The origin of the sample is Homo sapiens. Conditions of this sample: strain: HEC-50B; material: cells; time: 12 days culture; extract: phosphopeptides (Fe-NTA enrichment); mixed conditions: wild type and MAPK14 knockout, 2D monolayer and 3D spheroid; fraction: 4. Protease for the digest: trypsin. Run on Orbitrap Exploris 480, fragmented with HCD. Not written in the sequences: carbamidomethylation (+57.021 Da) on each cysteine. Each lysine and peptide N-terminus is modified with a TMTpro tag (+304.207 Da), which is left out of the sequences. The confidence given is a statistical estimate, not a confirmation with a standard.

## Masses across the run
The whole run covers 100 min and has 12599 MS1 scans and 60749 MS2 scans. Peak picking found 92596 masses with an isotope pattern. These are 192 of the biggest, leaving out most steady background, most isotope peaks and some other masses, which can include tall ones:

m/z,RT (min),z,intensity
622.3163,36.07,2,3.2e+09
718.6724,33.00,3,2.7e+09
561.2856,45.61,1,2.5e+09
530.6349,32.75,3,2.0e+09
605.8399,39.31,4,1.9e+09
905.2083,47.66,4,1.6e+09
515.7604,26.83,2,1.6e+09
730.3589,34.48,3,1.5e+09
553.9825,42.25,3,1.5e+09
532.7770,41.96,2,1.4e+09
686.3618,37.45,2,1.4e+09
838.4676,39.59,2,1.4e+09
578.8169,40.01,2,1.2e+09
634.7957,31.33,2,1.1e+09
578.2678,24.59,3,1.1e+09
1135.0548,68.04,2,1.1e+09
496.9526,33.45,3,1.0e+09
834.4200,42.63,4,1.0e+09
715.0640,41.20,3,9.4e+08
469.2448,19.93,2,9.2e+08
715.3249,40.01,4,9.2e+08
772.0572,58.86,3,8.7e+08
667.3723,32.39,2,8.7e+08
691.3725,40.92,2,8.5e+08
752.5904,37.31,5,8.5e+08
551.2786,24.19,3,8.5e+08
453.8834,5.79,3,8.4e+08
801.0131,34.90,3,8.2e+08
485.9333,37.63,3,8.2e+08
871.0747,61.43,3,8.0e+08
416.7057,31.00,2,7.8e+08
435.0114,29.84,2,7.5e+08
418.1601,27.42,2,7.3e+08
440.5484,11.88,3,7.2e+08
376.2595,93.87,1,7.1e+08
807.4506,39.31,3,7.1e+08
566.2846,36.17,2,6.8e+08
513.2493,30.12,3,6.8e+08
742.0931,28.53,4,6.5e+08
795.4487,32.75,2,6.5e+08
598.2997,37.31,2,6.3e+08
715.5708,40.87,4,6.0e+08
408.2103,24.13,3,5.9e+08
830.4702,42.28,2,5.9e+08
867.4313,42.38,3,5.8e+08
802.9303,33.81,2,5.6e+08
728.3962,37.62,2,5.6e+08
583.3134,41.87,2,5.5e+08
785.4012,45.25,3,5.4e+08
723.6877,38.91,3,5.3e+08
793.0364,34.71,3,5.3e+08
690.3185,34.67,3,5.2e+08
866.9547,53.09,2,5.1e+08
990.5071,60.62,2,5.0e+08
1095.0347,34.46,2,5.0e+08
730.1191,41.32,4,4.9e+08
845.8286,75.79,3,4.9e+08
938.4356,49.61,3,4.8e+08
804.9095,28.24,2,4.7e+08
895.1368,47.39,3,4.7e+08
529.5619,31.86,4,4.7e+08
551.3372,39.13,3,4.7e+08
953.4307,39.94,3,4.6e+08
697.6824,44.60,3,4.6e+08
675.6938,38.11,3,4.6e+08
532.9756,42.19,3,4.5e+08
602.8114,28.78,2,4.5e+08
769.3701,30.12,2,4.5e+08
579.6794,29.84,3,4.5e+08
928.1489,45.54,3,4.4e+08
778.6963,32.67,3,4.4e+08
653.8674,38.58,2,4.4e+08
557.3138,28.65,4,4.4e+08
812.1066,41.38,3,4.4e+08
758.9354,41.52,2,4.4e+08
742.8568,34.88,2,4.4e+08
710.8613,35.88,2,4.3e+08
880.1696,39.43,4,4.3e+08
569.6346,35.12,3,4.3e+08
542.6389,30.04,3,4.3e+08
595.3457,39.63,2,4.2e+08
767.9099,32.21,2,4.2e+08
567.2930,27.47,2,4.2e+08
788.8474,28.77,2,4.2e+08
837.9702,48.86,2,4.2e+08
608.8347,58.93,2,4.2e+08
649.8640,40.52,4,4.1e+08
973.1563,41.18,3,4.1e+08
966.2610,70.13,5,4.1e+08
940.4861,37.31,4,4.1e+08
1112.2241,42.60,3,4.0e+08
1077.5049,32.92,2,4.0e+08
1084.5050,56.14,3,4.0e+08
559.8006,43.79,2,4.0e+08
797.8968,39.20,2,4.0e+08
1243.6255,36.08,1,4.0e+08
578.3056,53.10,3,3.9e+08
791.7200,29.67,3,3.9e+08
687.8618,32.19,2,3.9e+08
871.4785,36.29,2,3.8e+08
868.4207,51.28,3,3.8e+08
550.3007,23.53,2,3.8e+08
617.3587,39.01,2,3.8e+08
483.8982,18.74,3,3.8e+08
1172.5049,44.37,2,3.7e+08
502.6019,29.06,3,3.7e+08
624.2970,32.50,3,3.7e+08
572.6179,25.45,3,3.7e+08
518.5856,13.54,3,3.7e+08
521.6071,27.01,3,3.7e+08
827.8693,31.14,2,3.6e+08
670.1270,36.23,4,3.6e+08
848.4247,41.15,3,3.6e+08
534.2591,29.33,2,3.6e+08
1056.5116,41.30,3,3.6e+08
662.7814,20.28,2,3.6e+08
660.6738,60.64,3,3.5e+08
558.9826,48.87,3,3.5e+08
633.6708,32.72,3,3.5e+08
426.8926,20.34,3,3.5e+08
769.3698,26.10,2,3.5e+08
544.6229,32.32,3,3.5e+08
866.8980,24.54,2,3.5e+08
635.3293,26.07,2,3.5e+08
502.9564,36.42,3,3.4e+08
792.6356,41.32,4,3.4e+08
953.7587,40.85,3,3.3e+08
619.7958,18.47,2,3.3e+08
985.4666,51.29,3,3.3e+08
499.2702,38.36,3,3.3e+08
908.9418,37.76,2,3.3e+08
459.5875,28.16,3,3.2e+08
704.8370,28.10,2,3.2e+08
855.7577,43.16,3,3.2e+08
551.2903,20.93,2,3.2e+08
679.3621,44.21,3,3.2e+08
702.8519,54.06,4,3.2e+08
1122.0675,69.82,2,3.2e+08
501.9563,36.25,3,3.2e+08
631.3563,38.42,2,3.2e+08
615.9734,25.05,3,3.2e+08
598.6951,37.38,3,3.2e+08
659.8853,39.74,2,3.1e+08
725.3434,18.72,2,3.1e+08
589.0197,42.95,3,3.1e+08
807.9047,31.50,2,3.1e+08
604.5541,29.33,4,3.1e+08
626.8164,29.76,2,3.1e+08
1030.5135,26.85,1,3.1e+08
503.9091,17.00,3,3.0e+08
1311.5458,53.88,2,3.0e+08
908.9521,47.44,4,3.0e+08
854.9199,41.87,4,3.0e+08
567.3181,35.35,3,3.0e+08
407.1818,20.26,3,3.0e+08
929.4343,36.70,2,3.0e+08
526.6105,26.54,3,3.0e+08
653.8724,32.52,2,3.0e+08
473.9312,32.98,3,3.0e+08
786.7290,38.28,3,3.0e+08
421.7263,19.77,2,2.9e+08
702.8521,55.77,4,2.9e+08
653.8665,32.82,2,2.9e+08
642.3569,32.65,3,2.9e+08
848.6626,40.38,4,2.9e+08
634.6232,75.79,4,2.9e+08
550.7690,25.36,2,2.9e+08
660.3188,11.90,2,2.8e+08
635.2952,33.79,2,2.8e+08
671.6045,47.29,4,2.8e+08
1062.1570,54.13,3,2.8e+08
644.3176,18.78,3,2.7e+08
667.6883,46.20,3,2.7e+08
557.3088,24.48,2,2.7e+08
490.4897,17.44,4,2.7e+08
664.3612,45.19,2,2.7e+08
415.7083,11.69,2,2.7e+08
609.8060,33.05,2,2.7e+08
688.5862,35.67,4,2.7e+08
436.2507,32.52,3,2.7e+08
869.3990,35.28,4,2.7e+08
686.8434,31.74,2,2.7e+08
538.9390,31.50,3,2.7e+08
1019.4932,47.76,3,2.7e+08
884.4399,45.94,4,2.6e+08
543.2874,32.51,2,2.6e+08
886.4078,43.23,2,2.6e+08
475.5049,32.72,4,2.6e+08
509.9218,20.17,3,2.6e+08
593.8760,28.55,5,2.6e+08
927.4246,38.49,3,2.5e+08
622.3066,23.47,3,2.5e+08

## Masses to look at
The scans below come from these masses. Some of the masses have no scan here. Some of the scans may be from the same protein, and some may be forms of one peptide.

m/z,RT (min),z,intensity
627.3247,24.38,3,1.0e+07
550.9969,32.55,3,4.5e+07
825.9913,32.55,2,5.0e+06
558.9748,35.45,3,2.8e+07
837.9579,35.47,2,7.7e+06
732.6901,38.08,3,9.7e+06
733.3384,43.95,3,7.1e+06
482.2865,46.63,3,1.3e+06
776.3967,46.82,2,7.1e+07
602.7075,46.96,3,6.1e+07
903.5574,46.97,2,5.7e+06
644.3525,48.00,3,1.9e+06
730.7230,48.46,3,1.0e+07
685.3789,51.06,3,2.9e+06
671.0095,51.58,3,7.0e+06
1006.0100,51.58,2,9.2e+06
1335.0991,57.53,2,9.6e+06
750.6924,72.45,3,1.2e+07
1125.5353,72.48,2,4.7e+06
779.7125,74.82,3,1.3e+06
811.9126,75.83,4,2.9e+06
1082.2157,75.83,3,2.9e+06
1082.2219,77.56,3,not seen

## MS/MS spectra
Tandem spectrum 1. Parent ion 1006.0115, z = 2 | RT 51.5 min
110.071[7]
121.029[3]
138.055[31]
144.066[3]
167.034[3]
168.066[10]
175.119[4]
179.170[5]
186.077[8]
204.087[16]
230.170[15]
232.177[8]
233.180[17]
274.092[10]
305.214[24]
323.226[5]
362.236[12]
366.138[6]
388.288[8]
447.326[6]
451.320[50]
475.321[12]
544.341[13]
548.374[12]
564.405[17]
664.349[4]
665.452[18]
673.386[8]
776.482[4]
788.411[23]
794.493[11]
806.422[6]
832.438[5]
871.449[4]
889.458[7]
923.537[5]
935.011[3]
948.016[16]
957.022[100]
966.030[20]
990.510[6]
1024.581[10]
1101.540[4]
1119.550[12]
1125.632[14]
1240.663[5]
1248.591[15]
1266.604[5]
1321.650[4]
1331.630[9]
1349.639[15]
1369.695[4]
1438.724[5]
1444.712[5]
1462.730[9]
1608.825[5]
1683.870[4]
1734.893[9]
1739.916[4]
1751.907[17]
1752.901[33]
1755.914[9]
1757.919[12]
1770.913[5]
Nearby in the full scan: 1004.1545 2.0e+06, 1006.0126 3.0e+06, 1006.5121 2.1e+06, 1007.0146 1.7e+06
Call: GLS(+79.97)EDTTEETLK (confidence 0.99)
From: Nucleolin (NCL, P19338)
Peaks accounted for: 451.320 is y1 | 564.405 is y2 | 665.452 is y3 | 794.493 is y4 | 923.537 is y5 | 1024.581 is y6 | 1125.632 is y7 | 1240.663 is y8 | 1369.695 is y9 | 362.236 is b1 | 475.321 is b2 | 776.482 is y4-H2O | 1438.724 is y10-H3PO4 | 544.341 is b3-H3PO4 | 673.386 is b4-H3PO4 | 788.411 is b5-H3PO4 | 889.458 is b6-H3PO4 | 990.510 is b7-H3PO4 | 1119.550 is b8-H3PO4 | 1248.591 is b9-H3PO4 | 1349.639 is b10-H3PO4 | 1462.730 is b11-H3PO4 | 447.326 is a2 | 957.022 is precursor-H3PO4^2 | 305.214 is whole tag

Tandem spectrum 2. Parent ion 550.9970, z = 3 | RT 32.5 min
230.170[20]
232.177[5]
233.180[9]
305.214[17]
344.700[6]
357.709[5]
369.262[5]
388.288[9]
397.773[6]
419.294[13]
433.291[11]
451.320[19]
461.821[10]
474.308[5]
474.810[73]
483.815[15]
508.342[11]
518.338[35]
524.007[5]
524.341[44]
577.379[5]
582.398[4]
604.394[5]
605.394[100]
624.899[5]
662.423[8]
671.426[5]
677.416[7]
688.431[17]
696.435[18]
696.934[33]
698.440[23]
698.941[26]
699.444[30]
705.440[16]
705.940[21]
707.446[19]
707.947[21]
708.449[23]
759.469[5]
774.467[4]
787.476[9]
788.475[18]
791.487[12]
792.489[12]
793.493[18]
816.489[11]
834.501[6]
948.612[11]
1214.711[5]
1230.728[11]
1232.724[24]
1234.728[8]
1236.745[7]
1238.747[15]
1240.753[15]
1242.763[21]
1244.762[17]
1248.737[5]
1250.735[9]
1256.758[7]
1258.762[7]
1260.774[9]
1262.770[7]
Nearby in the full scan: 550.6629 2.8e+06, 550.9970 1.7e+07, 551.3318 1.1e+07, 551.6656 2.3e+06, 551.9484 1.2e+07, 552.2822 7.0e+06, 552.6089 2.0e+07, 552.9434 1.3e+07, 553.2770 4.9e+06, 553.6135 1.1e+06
Call: KGAT(+79.97)PGK (confidence 0.99)
From: Nucleolin (NCL, P19338)
Peaks accounted for: 451.320 is y1 | 508.342 is y2 | 605.394 is y3 | 369.262 is b1^2 | 397.773 is b2^2 | 433.291 is b3^2 | 688.431 is y4-H3PO4 | 759.469 is y5-H3PO4 | 816.489 is y6-H3PO4 | 948.612 is b4-H3PO4 | 474.810 is b4-H3PO4^2 | 518.338 is precursor-H3PO4^3 | 305.214 is whole tag

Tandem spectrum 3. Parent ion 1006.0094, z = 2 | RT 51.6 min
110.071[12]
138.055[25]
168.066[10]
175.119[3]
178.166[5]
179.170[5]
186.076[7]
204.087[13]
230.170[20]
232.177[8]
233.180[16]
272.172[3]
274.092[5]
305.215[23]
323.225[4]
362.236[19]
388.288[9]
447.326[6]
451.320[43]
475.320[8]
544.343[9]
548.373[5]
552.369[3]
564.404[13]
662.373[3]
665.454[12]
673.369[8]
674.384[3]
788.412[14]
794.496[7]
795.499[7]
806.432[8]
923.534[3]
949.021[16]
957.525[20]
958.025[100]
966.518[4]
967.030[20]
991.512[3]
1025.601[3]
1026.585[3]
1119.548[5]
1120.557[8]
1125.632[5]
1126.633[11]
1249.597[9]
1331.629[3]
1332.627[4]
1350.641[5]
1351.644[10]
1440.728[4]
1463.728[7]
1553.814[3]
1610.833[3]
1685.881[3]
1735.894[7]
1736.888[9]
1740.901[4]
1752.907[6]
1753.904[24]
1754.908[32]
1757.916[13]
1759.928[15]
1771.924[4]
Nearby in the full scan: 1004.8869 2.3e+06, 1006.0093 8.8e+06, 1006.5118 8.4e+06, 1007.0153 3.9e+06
Same precursor as scan 1 and at about the same time. Shared peaks include that scan's b1, b2, y1, y2, y3, y4, y5 and y7.
Call: GLS(+79.97)EDTTEETLK (confidence 0.99)
From: Nucleolin (NCL, P19338)
Peaks accounted for: 451.320 is y1 | 564.404 is y2 | 665.454 is y3 | 794.496 is y4 | 923.534 is y5 | 1125.632 is y7 | 362.236 is b1 | 475.320 is b2 | 544.343 is b3-H3PO4 | 788.412 is b5-H3PO4 | 1119.548 is b8-H3PO4 | 447.326 is a2 | 305.215 is whole tag

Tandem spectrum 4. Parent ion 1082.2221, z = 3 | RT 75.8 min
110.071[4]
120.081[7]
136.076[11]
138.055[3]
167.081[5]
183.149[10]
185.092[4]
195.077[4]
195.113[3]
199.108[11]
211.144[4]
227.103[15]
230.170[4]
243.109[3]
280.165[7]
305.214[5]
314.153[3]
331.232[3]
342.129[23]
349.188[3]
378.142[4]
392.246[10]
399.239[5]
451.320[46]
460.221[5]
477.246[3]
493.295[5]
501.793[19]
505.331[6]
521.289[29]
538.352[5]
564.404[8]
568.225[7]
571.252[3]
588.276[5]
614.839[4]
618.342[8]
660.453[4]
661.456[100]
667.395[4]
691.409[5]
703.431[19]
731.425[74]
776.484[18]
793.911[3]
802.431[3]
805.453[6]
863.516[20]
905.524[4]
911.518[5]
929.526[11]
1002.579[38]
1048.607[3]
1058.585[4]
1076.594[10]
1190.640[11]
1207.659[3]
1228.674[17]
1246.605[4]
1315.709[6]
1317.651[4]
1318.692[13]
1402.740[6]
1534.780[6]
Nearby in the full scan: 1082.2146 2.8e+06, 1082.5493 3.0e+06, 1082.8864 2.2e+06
Call: SEPLPTFNQFS(+79.97)PISSPEPEDPIK (confidence 0.90)
From: Zinc finger protein 592 (ZNF592, Q92610)
Peaks accounted for: 451.320 is y1 | 564.404 is y2 | 661.456 is y3 | 331.232 is y3^2 | 776.484 is y4 | 905.524 is y5 | 1002.579 is y6 | 501.793 is y6^2 | 1228.674 is y8 | 614.839 is y8^2 | 1315.709 is y9 | 1402.740 is y10 | 392.246 is b1 | 521.289 is b2 | 618.342 is b3 | 731.425 is b4 | 929.526 is b6 | 1076.594 is b7 | 1190.640 is b8 | 1318.692 is b9 | 911.518 is b6-H2O | 1058.585 is b7-H2O | 1534.780 is b11-H3PO4 | 493.295 is a2 | 703.431 is a4 | 167.081 is internal-SP-H2O | 183.149 is internal-PL-CO | 185.092 is internal-SP | 199.108 is internal-PT | 211.144 is internal-PL | 227.103 is internal-EP | 243.109 is internal-NQ | 342.129 is internal-PED | 378.142 is internal-S(+79.97)PI | 460.221 is internal-PTFN | 568.225 is internal-PEPED | 588.276 is internal-PTFNQ | 120.081 is immonium F | 305.214 is whole tag

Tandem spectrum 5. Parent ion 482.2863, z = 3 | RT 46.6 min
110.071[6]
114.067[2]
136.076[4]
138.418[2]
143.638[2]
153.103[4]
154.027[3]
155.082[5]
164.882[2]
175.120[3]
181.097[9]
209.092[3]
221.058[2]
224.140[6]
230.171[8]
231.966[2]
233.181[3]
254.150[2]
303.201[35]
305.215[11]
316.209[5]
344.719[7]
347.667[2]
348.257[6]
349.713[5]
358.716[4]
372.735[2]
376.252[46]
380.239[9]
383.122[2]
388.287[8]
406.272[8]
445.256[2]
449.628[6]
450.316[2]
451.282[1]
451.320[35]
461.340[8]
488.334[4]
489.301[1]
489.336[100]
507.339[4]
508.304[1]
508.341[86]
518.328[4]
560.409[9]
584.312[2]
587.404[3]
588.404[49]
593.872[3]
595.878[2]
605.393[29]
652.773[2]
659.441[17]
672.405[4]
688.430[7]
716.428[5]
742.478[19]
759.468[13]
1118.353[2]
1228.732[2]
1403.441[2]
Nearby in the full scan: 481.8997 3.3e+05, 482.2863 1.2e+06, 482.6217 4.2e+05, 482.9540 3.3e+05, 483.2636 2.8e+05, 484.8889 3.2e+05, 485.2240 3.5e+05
Call: ALVAT(+79.97)PGK (confidence 0.99)
From: Nucleolin (NCL, P19338)
Peaks accounted for: 451.320 is y1 | 508.341 is y2 | 605.393 is y3 | 303.201 is y3^2 | 376.252 is b1 | 489.336 is b2 | 588.404 is b3 | 659.441 is b4 | 688.430 is y4-H3PO4 | 344.719 is y4-H3PO4^2 | 759.468 is y5-H3PO4 | 380.239 is y5-H3PO4^2 | 742.478 is b5-H3PO4 | 348.257 is a1 | 461.340 is a2 | 560.409 is a3 | 449.628 is precursor-H3PO4^3 | 155.082 is internal-PG | 305.215 is whole tag

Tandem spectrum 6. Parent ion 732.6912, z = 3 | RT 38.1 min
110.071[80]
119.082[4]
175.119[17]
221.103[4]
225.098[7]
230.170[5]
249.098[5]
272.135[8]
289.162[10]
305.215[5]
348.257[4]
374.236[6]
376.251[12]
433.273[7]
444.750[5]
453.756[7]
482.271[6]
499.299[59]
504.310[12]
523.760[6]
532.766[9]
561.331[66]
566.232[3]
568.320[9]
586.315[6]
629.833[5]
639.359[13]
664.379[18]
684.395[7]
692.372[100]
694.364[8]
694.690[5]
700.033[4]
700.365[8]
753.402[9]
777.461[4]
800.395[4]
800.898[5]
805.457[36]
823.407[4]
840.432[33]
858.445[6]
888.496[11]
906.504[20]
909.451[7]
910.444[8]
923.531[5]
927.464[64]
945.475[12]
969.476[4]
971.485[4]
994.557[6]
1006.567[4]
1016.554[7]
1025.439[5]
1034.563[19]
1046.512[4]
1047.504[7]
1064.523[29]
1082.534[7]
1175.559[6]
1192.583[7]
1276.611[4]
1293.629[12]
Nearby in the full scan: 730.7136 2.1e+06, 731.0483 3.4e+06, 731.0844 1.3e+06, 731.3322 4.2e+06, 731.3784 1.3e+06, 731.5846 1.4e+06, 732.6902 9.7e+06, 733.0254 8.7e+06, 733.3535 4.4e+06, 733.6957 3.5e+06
Call: AGAGMITQHSSNAS(+79.97)PINR (confidence 0.99)
From: SAFB-like transcription modulator (SLTM, Q9NWH9)
Peaks accounted for: 175.119 is y1 | 289.162 is y2 | 499.299 is y4 | 1025.439 is y9 | 376.251 is b1 | 433.273 is b2 | 504.310 is b3 | 561.331 is b4 | 692.372 is b5 | 805.457 is b6 | 906.504 is b7 | 1034.563 is b8 | 586.315 is b9^2 | 629.833 is b10^2 | 272.135 is y2-NH3 | 482.271 is y4-NH3 | 568.320 is y5-H3PO4 | 639.359 is y6-H3PO4 | 753.402 is y7-H3PO4 | 840.432 is y8-H3PO4 | 927.464 is y9-H3PO4 | 1064.523 is y10-H3PO4 | 532.766 is y10-H3PO4^2 | 1192.583 is y11-H3PO4 | 1293.629 is y12-H3PO4 | 888.496 is b7-H2O | 1016.554 is b8-H2O | 800.395 is b14-H3PO4^2 | 348.257 is a1 | 664.379 is a5 | 777.461 is a6 | 1006.567 is a8 | 700.033 is precursor-H3PO4^3 | 225.098 is internal-HS | 110.071 is immonium H | 305.215 is whole tag | 700.365 is precursor-H3PO4^3 isotope | 800.898 is b14-H3PO4^2 isotope

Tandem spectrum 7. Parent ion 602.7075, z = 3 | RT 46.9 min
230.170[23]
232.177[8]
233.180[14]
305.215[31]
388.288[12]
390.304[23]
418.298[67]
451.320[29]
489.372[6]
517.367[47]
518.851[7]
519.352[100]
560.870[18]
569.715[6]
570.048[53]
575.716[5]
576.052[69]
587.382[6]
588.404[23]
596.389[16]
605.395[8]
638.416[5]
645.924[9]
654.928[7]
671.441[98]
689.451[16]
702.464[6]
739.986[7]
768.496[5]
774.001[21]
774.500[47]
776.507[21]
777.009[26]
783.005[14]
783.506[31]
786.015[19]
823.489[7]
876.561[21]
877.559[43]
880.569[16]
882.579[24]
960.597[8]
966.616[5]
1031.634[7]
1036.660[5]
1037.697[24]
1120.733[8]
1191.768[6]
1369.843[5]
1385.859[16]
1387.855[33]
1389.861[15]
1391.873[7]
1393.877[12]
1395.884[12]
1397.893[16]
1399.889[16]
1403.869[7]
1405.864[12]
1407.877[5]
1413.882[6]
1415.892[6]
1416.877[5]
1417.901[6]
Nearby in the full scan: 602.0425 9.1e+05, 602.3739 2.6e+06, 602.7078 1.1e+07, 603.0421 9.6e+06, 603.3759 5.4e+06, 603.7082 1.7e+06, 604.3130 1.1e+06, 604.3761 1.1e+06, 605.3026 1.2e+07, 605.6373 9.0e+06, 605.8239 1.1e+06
Call: LVAT(+79.97)PGKK (confidence 0.99)
From: Nucleolin (NCL, P19338)
Peaks accounted for: 451.320 is y1 | 1037.697 is y4 | 519.352 is y4^2 | 418.298 is b1 | 517.367 is b2 | 588.404 is b3 | 1120.733 is y5-H3PO4 | 560.870 is y5-H3PO4^2 | 1191.768 is y6-H3PO4 | 596.389 is y6-H3PO4^2 | 645.924 is y7-H3PO4^2 | 671.441 is b4-H3PO4 | 768.496 is b5-H3PO4 | 390.304 is a1 | 489.372 is a2 | 570.048 is precursor-H3PO4^3 | 587.382 is internal-PGK | 305.215 is whole tag

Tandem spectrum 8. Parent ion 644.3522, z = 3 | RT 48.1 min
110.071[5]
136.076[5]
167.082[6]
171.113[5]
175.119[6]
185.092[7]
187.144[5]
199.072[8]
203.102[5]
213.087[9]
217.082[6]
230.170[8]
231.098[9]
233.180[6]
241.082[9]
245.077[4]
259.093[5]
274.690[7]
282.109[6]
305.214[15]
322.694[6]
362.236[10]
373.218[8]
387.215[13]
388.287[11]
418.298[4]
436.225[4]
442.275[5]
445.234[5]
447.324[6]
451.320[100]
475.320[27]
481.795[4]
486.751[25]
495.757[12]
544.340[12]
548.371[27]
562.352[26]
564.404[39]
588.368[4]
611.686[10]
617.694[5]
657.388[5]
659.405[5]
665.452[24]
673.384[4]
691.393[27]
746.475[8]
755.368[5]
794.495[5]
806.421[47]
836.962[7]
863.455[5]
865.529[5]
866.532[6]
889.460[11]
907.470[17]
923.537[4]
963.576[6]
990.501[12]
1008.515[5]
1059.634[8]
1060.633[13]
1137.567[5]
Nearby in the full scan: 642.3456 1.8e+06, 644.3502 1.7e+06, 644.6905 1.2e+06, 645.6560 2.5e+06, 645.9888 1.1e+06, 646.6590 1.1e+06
Against scan 3, this peptide measures about 79.97 Da lighter. Recurring here: that scan's b1, b2, y1, y2, y3, y4 and y5.
Call: GLSEDTTEETLK (confidence 0.99)
From: Nucleolin (NCL, P19338)
Peaks accounted for: 451.320 is y1 | 564.404 is y2 | 665.452 is y3 | 794.495 is y4 | 923.537 is y5 | 362.236 is b1 | 475.320 is b2 | 562.352 is b3 | 691.393 is b4 | 806.421 is b5 | 907.470 is b6 | 1008.515 is b7 | 1137.567 is b8 | 544.340 is b3-H2O | 673.384 is b4-H2O | 889.460 is b6-H2O | 990.501 is b7-H2O | 447.324 is a2 | 185.092 is internal-TT-H2O | 199.072 is internal-SE-H2O | 203.102 is internal-TT | 213.087 is internal-TE-H2O | 217.082 is internal-SE | 231.098 is internal-TE | 241.082 is internal-EE-H2O | 245.077 is internal-ED | 259.093 is internal-EE | 305.214 is whole tag

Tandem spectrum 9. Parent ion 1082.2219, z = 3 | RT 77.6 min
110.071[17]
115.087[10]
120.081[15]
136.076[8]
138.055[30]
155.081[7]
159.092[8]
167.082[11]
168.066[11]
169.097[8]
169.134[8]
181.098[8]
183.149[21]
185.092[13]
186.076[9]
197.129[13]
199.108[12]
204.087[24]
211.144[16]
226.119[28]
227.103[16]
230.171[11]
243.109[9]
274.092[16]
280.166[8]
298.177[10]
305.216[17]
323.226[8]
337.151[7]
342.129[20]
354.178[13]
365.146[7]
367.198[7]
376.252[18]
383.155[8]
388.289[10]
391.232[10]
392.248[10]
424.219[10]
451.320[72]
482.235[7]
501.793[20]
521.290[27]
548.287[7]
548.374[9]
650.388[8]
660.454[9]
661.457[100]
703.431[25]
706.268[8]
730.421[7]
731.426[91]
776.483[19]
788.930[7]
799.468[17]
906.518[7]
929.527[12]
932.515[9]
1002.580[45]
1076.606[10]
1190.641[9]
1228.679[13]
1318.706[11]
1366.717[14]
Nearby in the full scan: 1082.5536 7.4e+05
Call: SEPLPTFNQFS(+79.97)PISSPEPEDPIK (confidence 0.45) / SEPLPTFNQFSPISS(+79.97)PEPEDPIK (confidence 0.35) / SEPLPTFNQFSPIS(+79.97)SPEPEDPIK (confidence 0.10)
Localization is not certain.
From: Zinc finger protein 592 (ZNF592, Q92610)
Peaks accounted for, assuming the first: 451.320 is y1 | 661.457 is y3 | 776.483 is y4 | 1002.580 is y6 | 501.793 is y6^2 | 1228.679 is y8 | 392.248 is b1 | 521.290 is b2 | 731.426 is b4 | 929.527 is b6 | 1076.606 is b7 | 1190.641 is b8 | 1318.706 is b9 | 703.431 is a4 | 167.082 is internal-SP-H2O | 181.098 is internal-PT-H2O | 183.149 is internal-PL-CO | 185.092 is internal-SP | 199.108 is internal-PT | 211.144 is internal-PL | 227.103 is internal-EP | 243.109 is internal-NQ | 280.166 is internal-PIS-H2O | 298.177 is internal-PIS | 342.129 is internal-PED | 120.081 is immonium F | 305.216 is whole tag

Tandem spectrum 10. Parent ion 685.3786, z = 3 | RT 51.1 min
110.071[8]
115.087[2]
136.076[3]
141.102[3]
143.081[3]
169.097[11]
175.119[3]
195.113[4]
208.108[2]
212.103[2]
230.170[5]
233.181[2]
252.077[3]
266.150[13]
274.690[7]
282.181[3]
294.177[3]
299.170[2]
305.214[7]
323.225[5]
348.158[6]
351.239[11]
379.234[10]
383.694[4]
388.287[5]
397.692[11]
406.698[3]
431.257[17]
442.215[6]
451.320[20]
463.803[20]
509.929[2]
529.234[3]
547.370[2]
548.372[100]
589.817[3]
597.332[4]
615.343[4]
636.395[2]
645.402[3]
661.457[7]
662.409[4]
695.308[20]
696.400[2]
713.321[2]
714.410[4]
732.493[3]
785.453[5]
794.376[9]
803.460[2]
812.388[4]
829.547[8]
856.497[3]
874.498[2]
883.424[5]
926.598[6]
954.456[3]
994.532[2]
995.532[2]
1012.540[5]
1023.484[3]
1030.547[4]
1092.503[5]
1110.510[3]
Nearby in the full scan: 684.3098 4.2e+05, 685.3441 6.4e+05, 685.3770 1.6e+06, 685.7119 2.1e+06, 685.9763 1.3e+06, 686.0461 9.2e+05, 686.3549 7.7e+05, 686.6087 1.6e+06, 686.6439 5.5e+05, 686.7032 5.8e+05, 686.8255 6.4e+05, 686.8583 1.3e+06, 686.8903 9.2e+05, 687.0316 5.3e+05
Call: GS(+79.97)PSVAASSPPAIPK (confidence 0.99)
From: Zinc finger protein 592 (ZNF592, Q92610)
Peaks accounted for: 451.320 is y1 | 548.372 is y2 | 274.690 is y2^2 | 661.457 is y3 | 732.493 is y4 | 829.547 is y5 | 926.598 is y6 | 463.803 is y6^2 | 529.234 is b2 | 713.321 is b4 | 812.388 is b5 | 883.424 is b6 | 954.456 is b7 | 431.257 is b2-H3PO4 | 615.343 is b4-H3PO4 | 695.308 is b4-H2O | 714.410 is b5-H3PO4 | 794.376 is b5-H2O | 785.453 is b6-H3PO4 | 1023.484 is b8-H2O | 1030.547 is b9-H3PO4 | 1110.510 is b9-H2O | 115.087 is internal-AA-CO | 141.102 is internal-PA-CO | 143.081 is internal-AA | 169.097 is internal-PA | 195.113 is internal-PP | 266.150 is internal-PPA | 282.181 is internal-PAI | 379.234 is internal-PPAI | 305.214 is whole tag

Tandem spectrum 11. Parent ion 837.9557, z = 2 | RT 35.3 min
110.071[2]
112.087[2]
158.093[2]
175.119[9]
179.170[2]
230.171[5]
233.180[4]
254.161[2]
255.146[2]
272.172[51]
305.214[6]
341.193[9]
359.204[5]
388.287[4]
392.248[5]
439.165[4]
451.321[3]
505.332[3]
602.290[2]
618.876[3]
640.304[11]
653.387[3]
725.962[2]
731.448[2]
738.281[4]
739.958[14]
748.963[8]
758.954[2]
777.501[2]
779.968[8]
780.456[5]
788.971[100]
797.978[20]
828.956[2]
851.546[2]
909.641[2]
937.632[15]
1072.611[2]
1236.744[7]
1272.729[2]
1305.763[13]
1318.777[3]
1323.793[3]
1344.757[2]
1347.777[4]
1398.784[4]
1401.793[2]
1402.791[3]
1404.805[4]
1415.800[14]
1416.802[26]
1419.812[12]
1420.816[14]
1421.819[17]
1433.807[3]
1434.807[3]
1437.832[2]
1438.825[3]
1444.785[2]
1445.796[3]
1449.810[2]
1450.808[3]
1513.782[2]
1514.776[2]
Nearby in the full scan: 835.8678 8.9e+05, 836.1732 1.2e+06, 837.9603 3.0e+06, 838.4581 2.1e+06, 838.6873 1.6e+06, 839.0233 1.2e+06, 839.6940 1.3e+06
Call: SIKPSDS(+79.97)PR (confidence 0.99)
From: Zinc finger protein 592 (ZNF592, Q92610)
Peaks accounted for: 175.119 is y1 | 272.172 is y2 | 738.281 is y6 | 392.248 is b1 | 505.332 is b2 | 937.632 is b3 | 1236.744 is b6 | 618.876 is b6^2 | 158.093 is y1-NH3 | 254.161 is y2-H2O | 255.146 is y2-NH3 | 341.193 is y3-H3PO4 | 640.304 is y6-H3PO4 | 1072.611 is y7-H3PO4 | 1305.763 is b7-H3PO4 | 653.387 is b7-H3PO4^2 | 909.641 is a3 | 788.971 is precursor-H3PO4^2 | 828.956 is precursor-H2O^2 | 112.087 is immonium R-NH3 | 305.214 is whole tag

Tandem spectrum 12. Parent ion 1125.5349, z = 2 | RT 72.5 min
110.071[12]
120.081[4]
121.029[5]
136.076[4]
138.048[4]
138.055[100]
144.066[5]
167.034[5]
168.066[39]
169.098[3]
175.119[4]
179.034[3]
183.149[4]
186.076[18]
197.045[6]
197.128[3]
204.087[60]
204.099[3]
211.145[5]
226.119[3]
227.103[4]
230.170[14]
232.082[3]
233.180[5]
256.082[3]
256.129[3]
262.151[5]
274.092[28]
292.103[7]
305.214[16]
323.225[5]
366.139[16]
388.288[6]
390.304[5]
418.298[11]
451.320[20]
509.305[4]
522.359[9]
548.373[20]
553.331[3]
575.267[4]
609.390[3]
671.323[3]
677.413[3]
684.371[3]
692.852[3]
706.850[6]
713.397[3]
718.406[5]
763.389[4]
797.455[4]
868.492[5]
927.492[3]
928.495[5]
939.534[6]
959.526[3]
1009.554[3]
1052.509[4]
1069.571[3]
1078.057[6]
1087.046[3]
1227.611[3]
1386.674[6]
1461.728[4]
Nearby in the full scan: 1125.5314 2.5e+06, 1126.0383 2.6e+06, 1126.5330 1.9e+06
Call: GFGFVDFNS(+79.97)EEDAK (confidence 0.90)
From: Nucleolin (NCL, P19338)
Peaks accounted for: 451.320 is y1 | 522.359 is y2 | 509.305 is b2 | 713.397 is b4 | 927.492 is b6 | 1386.674 is b10-H3PO4 | 120.081 is immonium F | 305.214 is whole tag

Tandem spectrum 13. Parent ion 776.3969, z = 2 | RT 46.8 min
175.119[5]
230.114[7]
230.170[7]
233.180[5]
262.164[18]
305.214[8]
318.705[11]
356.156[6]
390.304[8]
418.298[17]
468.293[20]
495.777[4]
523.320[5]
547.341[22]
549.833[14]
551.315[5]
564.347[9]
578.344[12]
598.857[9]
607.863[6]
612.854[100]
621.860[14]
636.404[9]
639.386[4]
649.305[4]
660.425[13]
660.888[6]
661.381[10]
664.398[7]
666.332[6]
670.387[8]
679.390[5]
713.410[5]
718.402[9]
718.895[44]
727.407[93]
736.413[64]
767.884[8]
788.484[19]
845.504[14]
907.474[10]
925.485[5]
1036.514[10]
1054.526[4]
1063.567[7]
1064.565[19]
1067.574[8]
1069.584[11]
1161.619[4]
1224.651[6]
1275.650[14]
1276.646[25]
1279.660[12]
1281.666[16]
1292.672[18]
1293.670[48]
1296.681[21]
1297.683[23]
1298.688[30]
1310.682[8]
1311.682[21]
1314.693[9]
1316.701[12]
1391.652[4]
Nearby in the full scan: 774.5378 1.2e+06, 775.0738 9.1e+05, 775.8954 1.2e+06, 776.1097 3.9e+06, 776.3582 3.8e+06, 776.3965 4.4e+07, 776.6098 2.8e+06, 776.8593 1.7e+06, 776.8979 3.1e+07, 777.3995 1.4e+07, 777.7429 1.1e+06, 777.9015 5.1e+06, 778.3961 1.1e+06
Call: LELQGPRGS(+79.97)PN (confidence 0.99)
From: Nucleolin (NCL, P19338)
Peaks accounted for: 230.114 is y2 | 418.298 is b1 | 547.341 is b2 | 660.425 is b3 | 788.484 is b4 | 845.504 is b5 | 549.833 is b7^2 | 578.344 is b8^2 | 356.156 is y4-H3PO4 | 666.332 is y7-H3PO4 | 907.474 is y9-H3PO4 | 1036.514 is y10-H3PO4 | 612.854 is b9-H3PO4^2 | 661.381 is b10-H3PO4^2 | 390.304 is a1 | 727.407 is precursor-H3PO4^2 | 767.884 is precursor-NH3^2 | 305.214 is whole tag

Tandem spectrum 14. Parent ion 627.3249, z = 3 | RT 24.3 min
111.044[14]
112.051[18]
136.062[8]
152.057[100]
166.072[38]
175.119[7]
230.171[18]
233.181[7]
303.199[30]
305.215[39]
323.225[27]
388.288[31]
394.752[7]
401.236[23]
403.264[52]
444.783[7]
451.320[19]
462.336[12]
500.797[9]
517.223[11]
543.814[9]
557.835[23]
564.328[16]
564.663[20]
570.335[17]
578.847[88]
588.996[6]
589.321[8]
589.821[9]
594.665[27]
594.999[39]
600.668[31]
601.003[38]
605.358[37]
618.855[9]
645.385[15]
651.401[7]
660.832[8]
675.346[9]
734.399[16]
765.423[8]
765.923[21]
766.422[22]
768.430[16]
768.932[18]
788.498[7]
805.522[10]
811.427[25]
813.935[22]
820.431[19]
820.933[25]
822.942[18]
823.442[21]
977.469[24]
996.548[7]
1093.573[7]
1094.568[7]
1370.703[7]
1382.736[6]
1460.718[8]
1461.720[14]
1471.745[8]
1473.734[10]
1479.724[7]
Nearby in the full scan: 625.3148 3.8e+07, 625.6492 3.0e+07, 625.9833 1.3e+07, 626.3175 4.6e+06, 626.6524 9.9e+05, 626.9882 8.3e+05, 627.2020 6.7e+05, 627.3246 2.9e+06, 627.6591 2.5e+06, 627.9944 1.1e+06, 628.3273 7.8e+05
Call: unidentified

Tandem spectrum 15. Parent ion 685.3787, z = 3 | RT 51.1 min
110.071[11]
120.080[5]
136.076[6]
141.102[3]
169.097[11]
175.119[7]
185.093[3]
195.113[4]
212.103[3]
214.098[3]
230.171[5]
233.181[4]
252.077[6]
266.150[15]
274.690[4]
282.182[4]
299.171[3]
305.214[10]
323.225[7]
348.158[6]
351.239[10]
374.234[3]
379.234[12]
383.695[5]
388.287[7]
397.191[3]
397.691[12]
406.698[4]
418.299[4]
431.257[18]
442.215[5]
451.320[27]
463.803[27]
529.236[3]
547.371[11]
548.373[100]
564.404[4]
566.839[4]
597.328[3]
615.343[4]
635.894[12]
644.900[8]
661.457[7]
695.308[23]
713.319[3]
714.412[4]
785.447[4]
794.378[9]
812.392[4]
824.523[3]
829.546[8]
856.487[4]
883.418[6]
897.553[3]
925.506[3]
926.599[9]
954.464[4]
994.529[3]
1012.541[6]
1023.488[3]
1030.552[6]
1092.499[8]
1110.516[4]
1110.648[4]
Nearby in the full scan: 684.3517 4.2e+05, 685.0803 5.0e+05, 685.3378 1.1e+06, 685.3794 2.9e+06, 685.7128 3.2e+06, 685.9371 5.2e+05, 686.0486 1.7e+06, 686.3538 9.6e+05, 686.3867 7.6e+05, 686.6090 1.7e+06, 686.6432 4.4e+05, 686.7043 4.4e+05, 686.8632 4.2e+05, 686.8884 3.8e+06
Same precursor as scan 10 and at about the same time. The peaks in common include that scan's b7, y1, y2, y2^2, y3, y5, y6 and y6^2.
Call: GS(+79.97)PSVAASSPPAIPK (confidence 0.99)
From: Zinc finger protein 592 (ZNF592, Q92610)
Peaks accounted for: 451.320 is y1 | 548.373 is y2 | 274.690 is y2^2 | 661.457 is y3 | 829.546 is y5 | 926.599 is y6 | 463.803 is y6^2 | 529.236 is b2 | 713.319 is b4 | 812.392 is b5 | 883.418 is b6 | 954.464 is b7 | 431.257 is b2-H3PO4 | 615.343 is b4-H3PO4 | 695.308 is b4-H2O | 714.412 is b5-H3PO4 | 794.378 is b5-H2O | 785.447 is b6-H3PO4 | 856.487 is b7-H3PO4 | 1023.488 is b8-H2O | 1030.552 is b9-H3PO4 | 1110.516 is b9-H2O | 141.102 is internal-PA-CO | 169.097 is internal-PA | 185.093 is internal-PS | 195.113 is internal-PP | 266.150 is internal-PPA | 282.182 is internal-PAI | 379.234 is internal-PPAI | 305.214 is whole tag

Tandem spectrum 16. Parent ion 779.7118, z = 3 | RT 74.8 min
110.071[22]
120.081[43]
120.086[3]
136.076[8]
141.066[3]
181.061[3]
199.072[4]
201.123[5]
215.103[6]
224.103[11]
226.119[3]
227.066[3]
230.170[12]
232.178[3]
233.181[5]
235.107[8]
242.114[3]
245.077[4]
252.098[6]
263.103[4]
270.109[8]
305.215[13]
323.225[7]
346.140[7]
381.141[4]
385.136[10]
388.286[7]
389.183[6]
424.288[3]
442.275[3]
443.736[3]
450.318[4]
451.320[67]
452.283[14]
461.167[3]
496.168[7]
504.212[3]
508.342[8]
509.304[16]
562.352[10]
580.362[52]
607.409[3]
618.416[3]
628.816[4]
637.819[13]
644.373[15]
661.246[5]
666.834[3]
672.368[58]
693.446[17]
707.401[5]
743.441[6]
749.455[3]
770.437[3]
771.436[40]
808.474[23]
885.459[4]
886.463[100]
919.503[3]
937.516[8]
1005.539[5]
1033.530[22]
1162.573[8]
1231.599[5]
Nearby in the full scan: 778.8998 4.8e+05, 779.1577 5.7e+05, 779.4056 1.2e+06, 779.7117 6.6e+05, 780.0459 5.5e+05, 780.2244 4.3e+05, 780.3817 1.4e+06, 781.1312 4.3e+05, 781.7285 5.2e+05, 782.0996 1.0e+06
Call: FGYVDFES(+79.97)AEDLEK (confidence 0.99)
From: Nucleolin (NCL, P19338)
Peaks accounted for: 451.320 is y1 | 580.362 is y2 | 693.446 is y3 | 808.474 is y4 | 937.516 is y5 | 452.283 is b1 | 509.304 is b2 | 672.368 is b3 | 771.436 is b4 | 886.463 is b5 | 1033.530 is b6 | 1162.573 is b7 | 562.352 is y2-H2O | 919.503 is y5-H2O | 1231.599 is b8-H3PO4 | 424.288 is a1 | 644.373 is a3 | 743.441 is a4 | 1005.539 is a6 | 215.103 is internal-VD | 227.066 is internal-ED-H2O | 235.107 is internal-DF-CO | 245.077 is internal-ED | 263.103 is internal-DF | 120.081 is immonium F | 136.076 is immonium Y | 305.215 is whole tag

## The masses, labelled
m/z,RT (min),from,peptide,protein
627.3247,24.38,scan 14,not assigned,-
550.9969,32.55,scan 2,KGAT(+79.97)PGK,NCL
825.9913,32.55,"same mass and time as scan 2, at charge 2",KGAT(+79.97)PGK,NCL
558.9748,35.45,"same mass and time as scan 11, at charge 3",SIKPSDS(+79.97)PR,ZNF592
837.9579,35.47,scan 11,SIKPSDS(+79.97)PR,ZNF592
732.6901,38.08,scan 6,AGAGMITQHSSNAS(+79.97)PINR,SLTM
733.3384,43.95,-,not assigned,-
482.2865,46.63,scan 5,ALVAT(+79.97)PGK,NCL
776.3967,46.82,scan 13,LELQGPRGS(+79.97)PN,NCL
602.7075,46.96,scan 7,LVAT(+79.97)PGKK,NCL
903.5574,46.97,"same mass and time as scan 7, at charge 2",LVAT(+79.97)PGKK,NCL
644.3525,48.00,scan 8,GLSEDTTEETLK,NCL
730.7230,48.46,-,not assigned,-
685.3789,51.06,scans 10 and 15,GS(+79.97)PSVAASSPPAIPK,ZNF592
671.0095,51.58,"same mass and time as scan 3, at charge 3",GLS(+79.97)EDTTEETLK,NCL
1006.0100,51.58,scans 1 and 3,GLS(+79.97)EDTTEETLK,NCL
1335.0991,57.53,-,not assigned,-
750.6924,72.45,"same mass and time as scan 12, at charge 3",GFGFVDFNS(+79.97)EEDAK,NCL
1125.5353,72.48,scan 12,GFGFVDFNS(+79.97)EEDAK,NCL
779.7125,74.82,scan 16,FGYVDFES(+79.97)AEDLEK,NCL
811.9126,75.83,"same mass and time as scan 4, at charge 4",SEPLPTFNQFS(+79.97)PISSPEPEDPIK,ZNF592
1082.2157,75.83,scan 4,SEPLPTFNQFS(+79.97)PISSPEPEDPIK,ZNF592
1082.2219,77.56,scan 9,SEPLPTFNQFS(+79.97)PISSPEPEDPIK (site uncertain),ZNF592

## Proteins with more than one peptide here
- Scans 1, 2, 3, 5, 7, 8, 12, 13 and 16: 7 peptides of Nucleolin (NCL, P19338). These scans cover residues 110-125, 349-362, 555-565, 578-589 and 611-624 of its 710 residues.
- Scans 4, 9, 10, 11 and 15: 3 peptides of Zinc finger protein 592 (ZNF592, Q92610). These scans cover residues 132-154, 342-350 and 360-374 of its 1267 residues.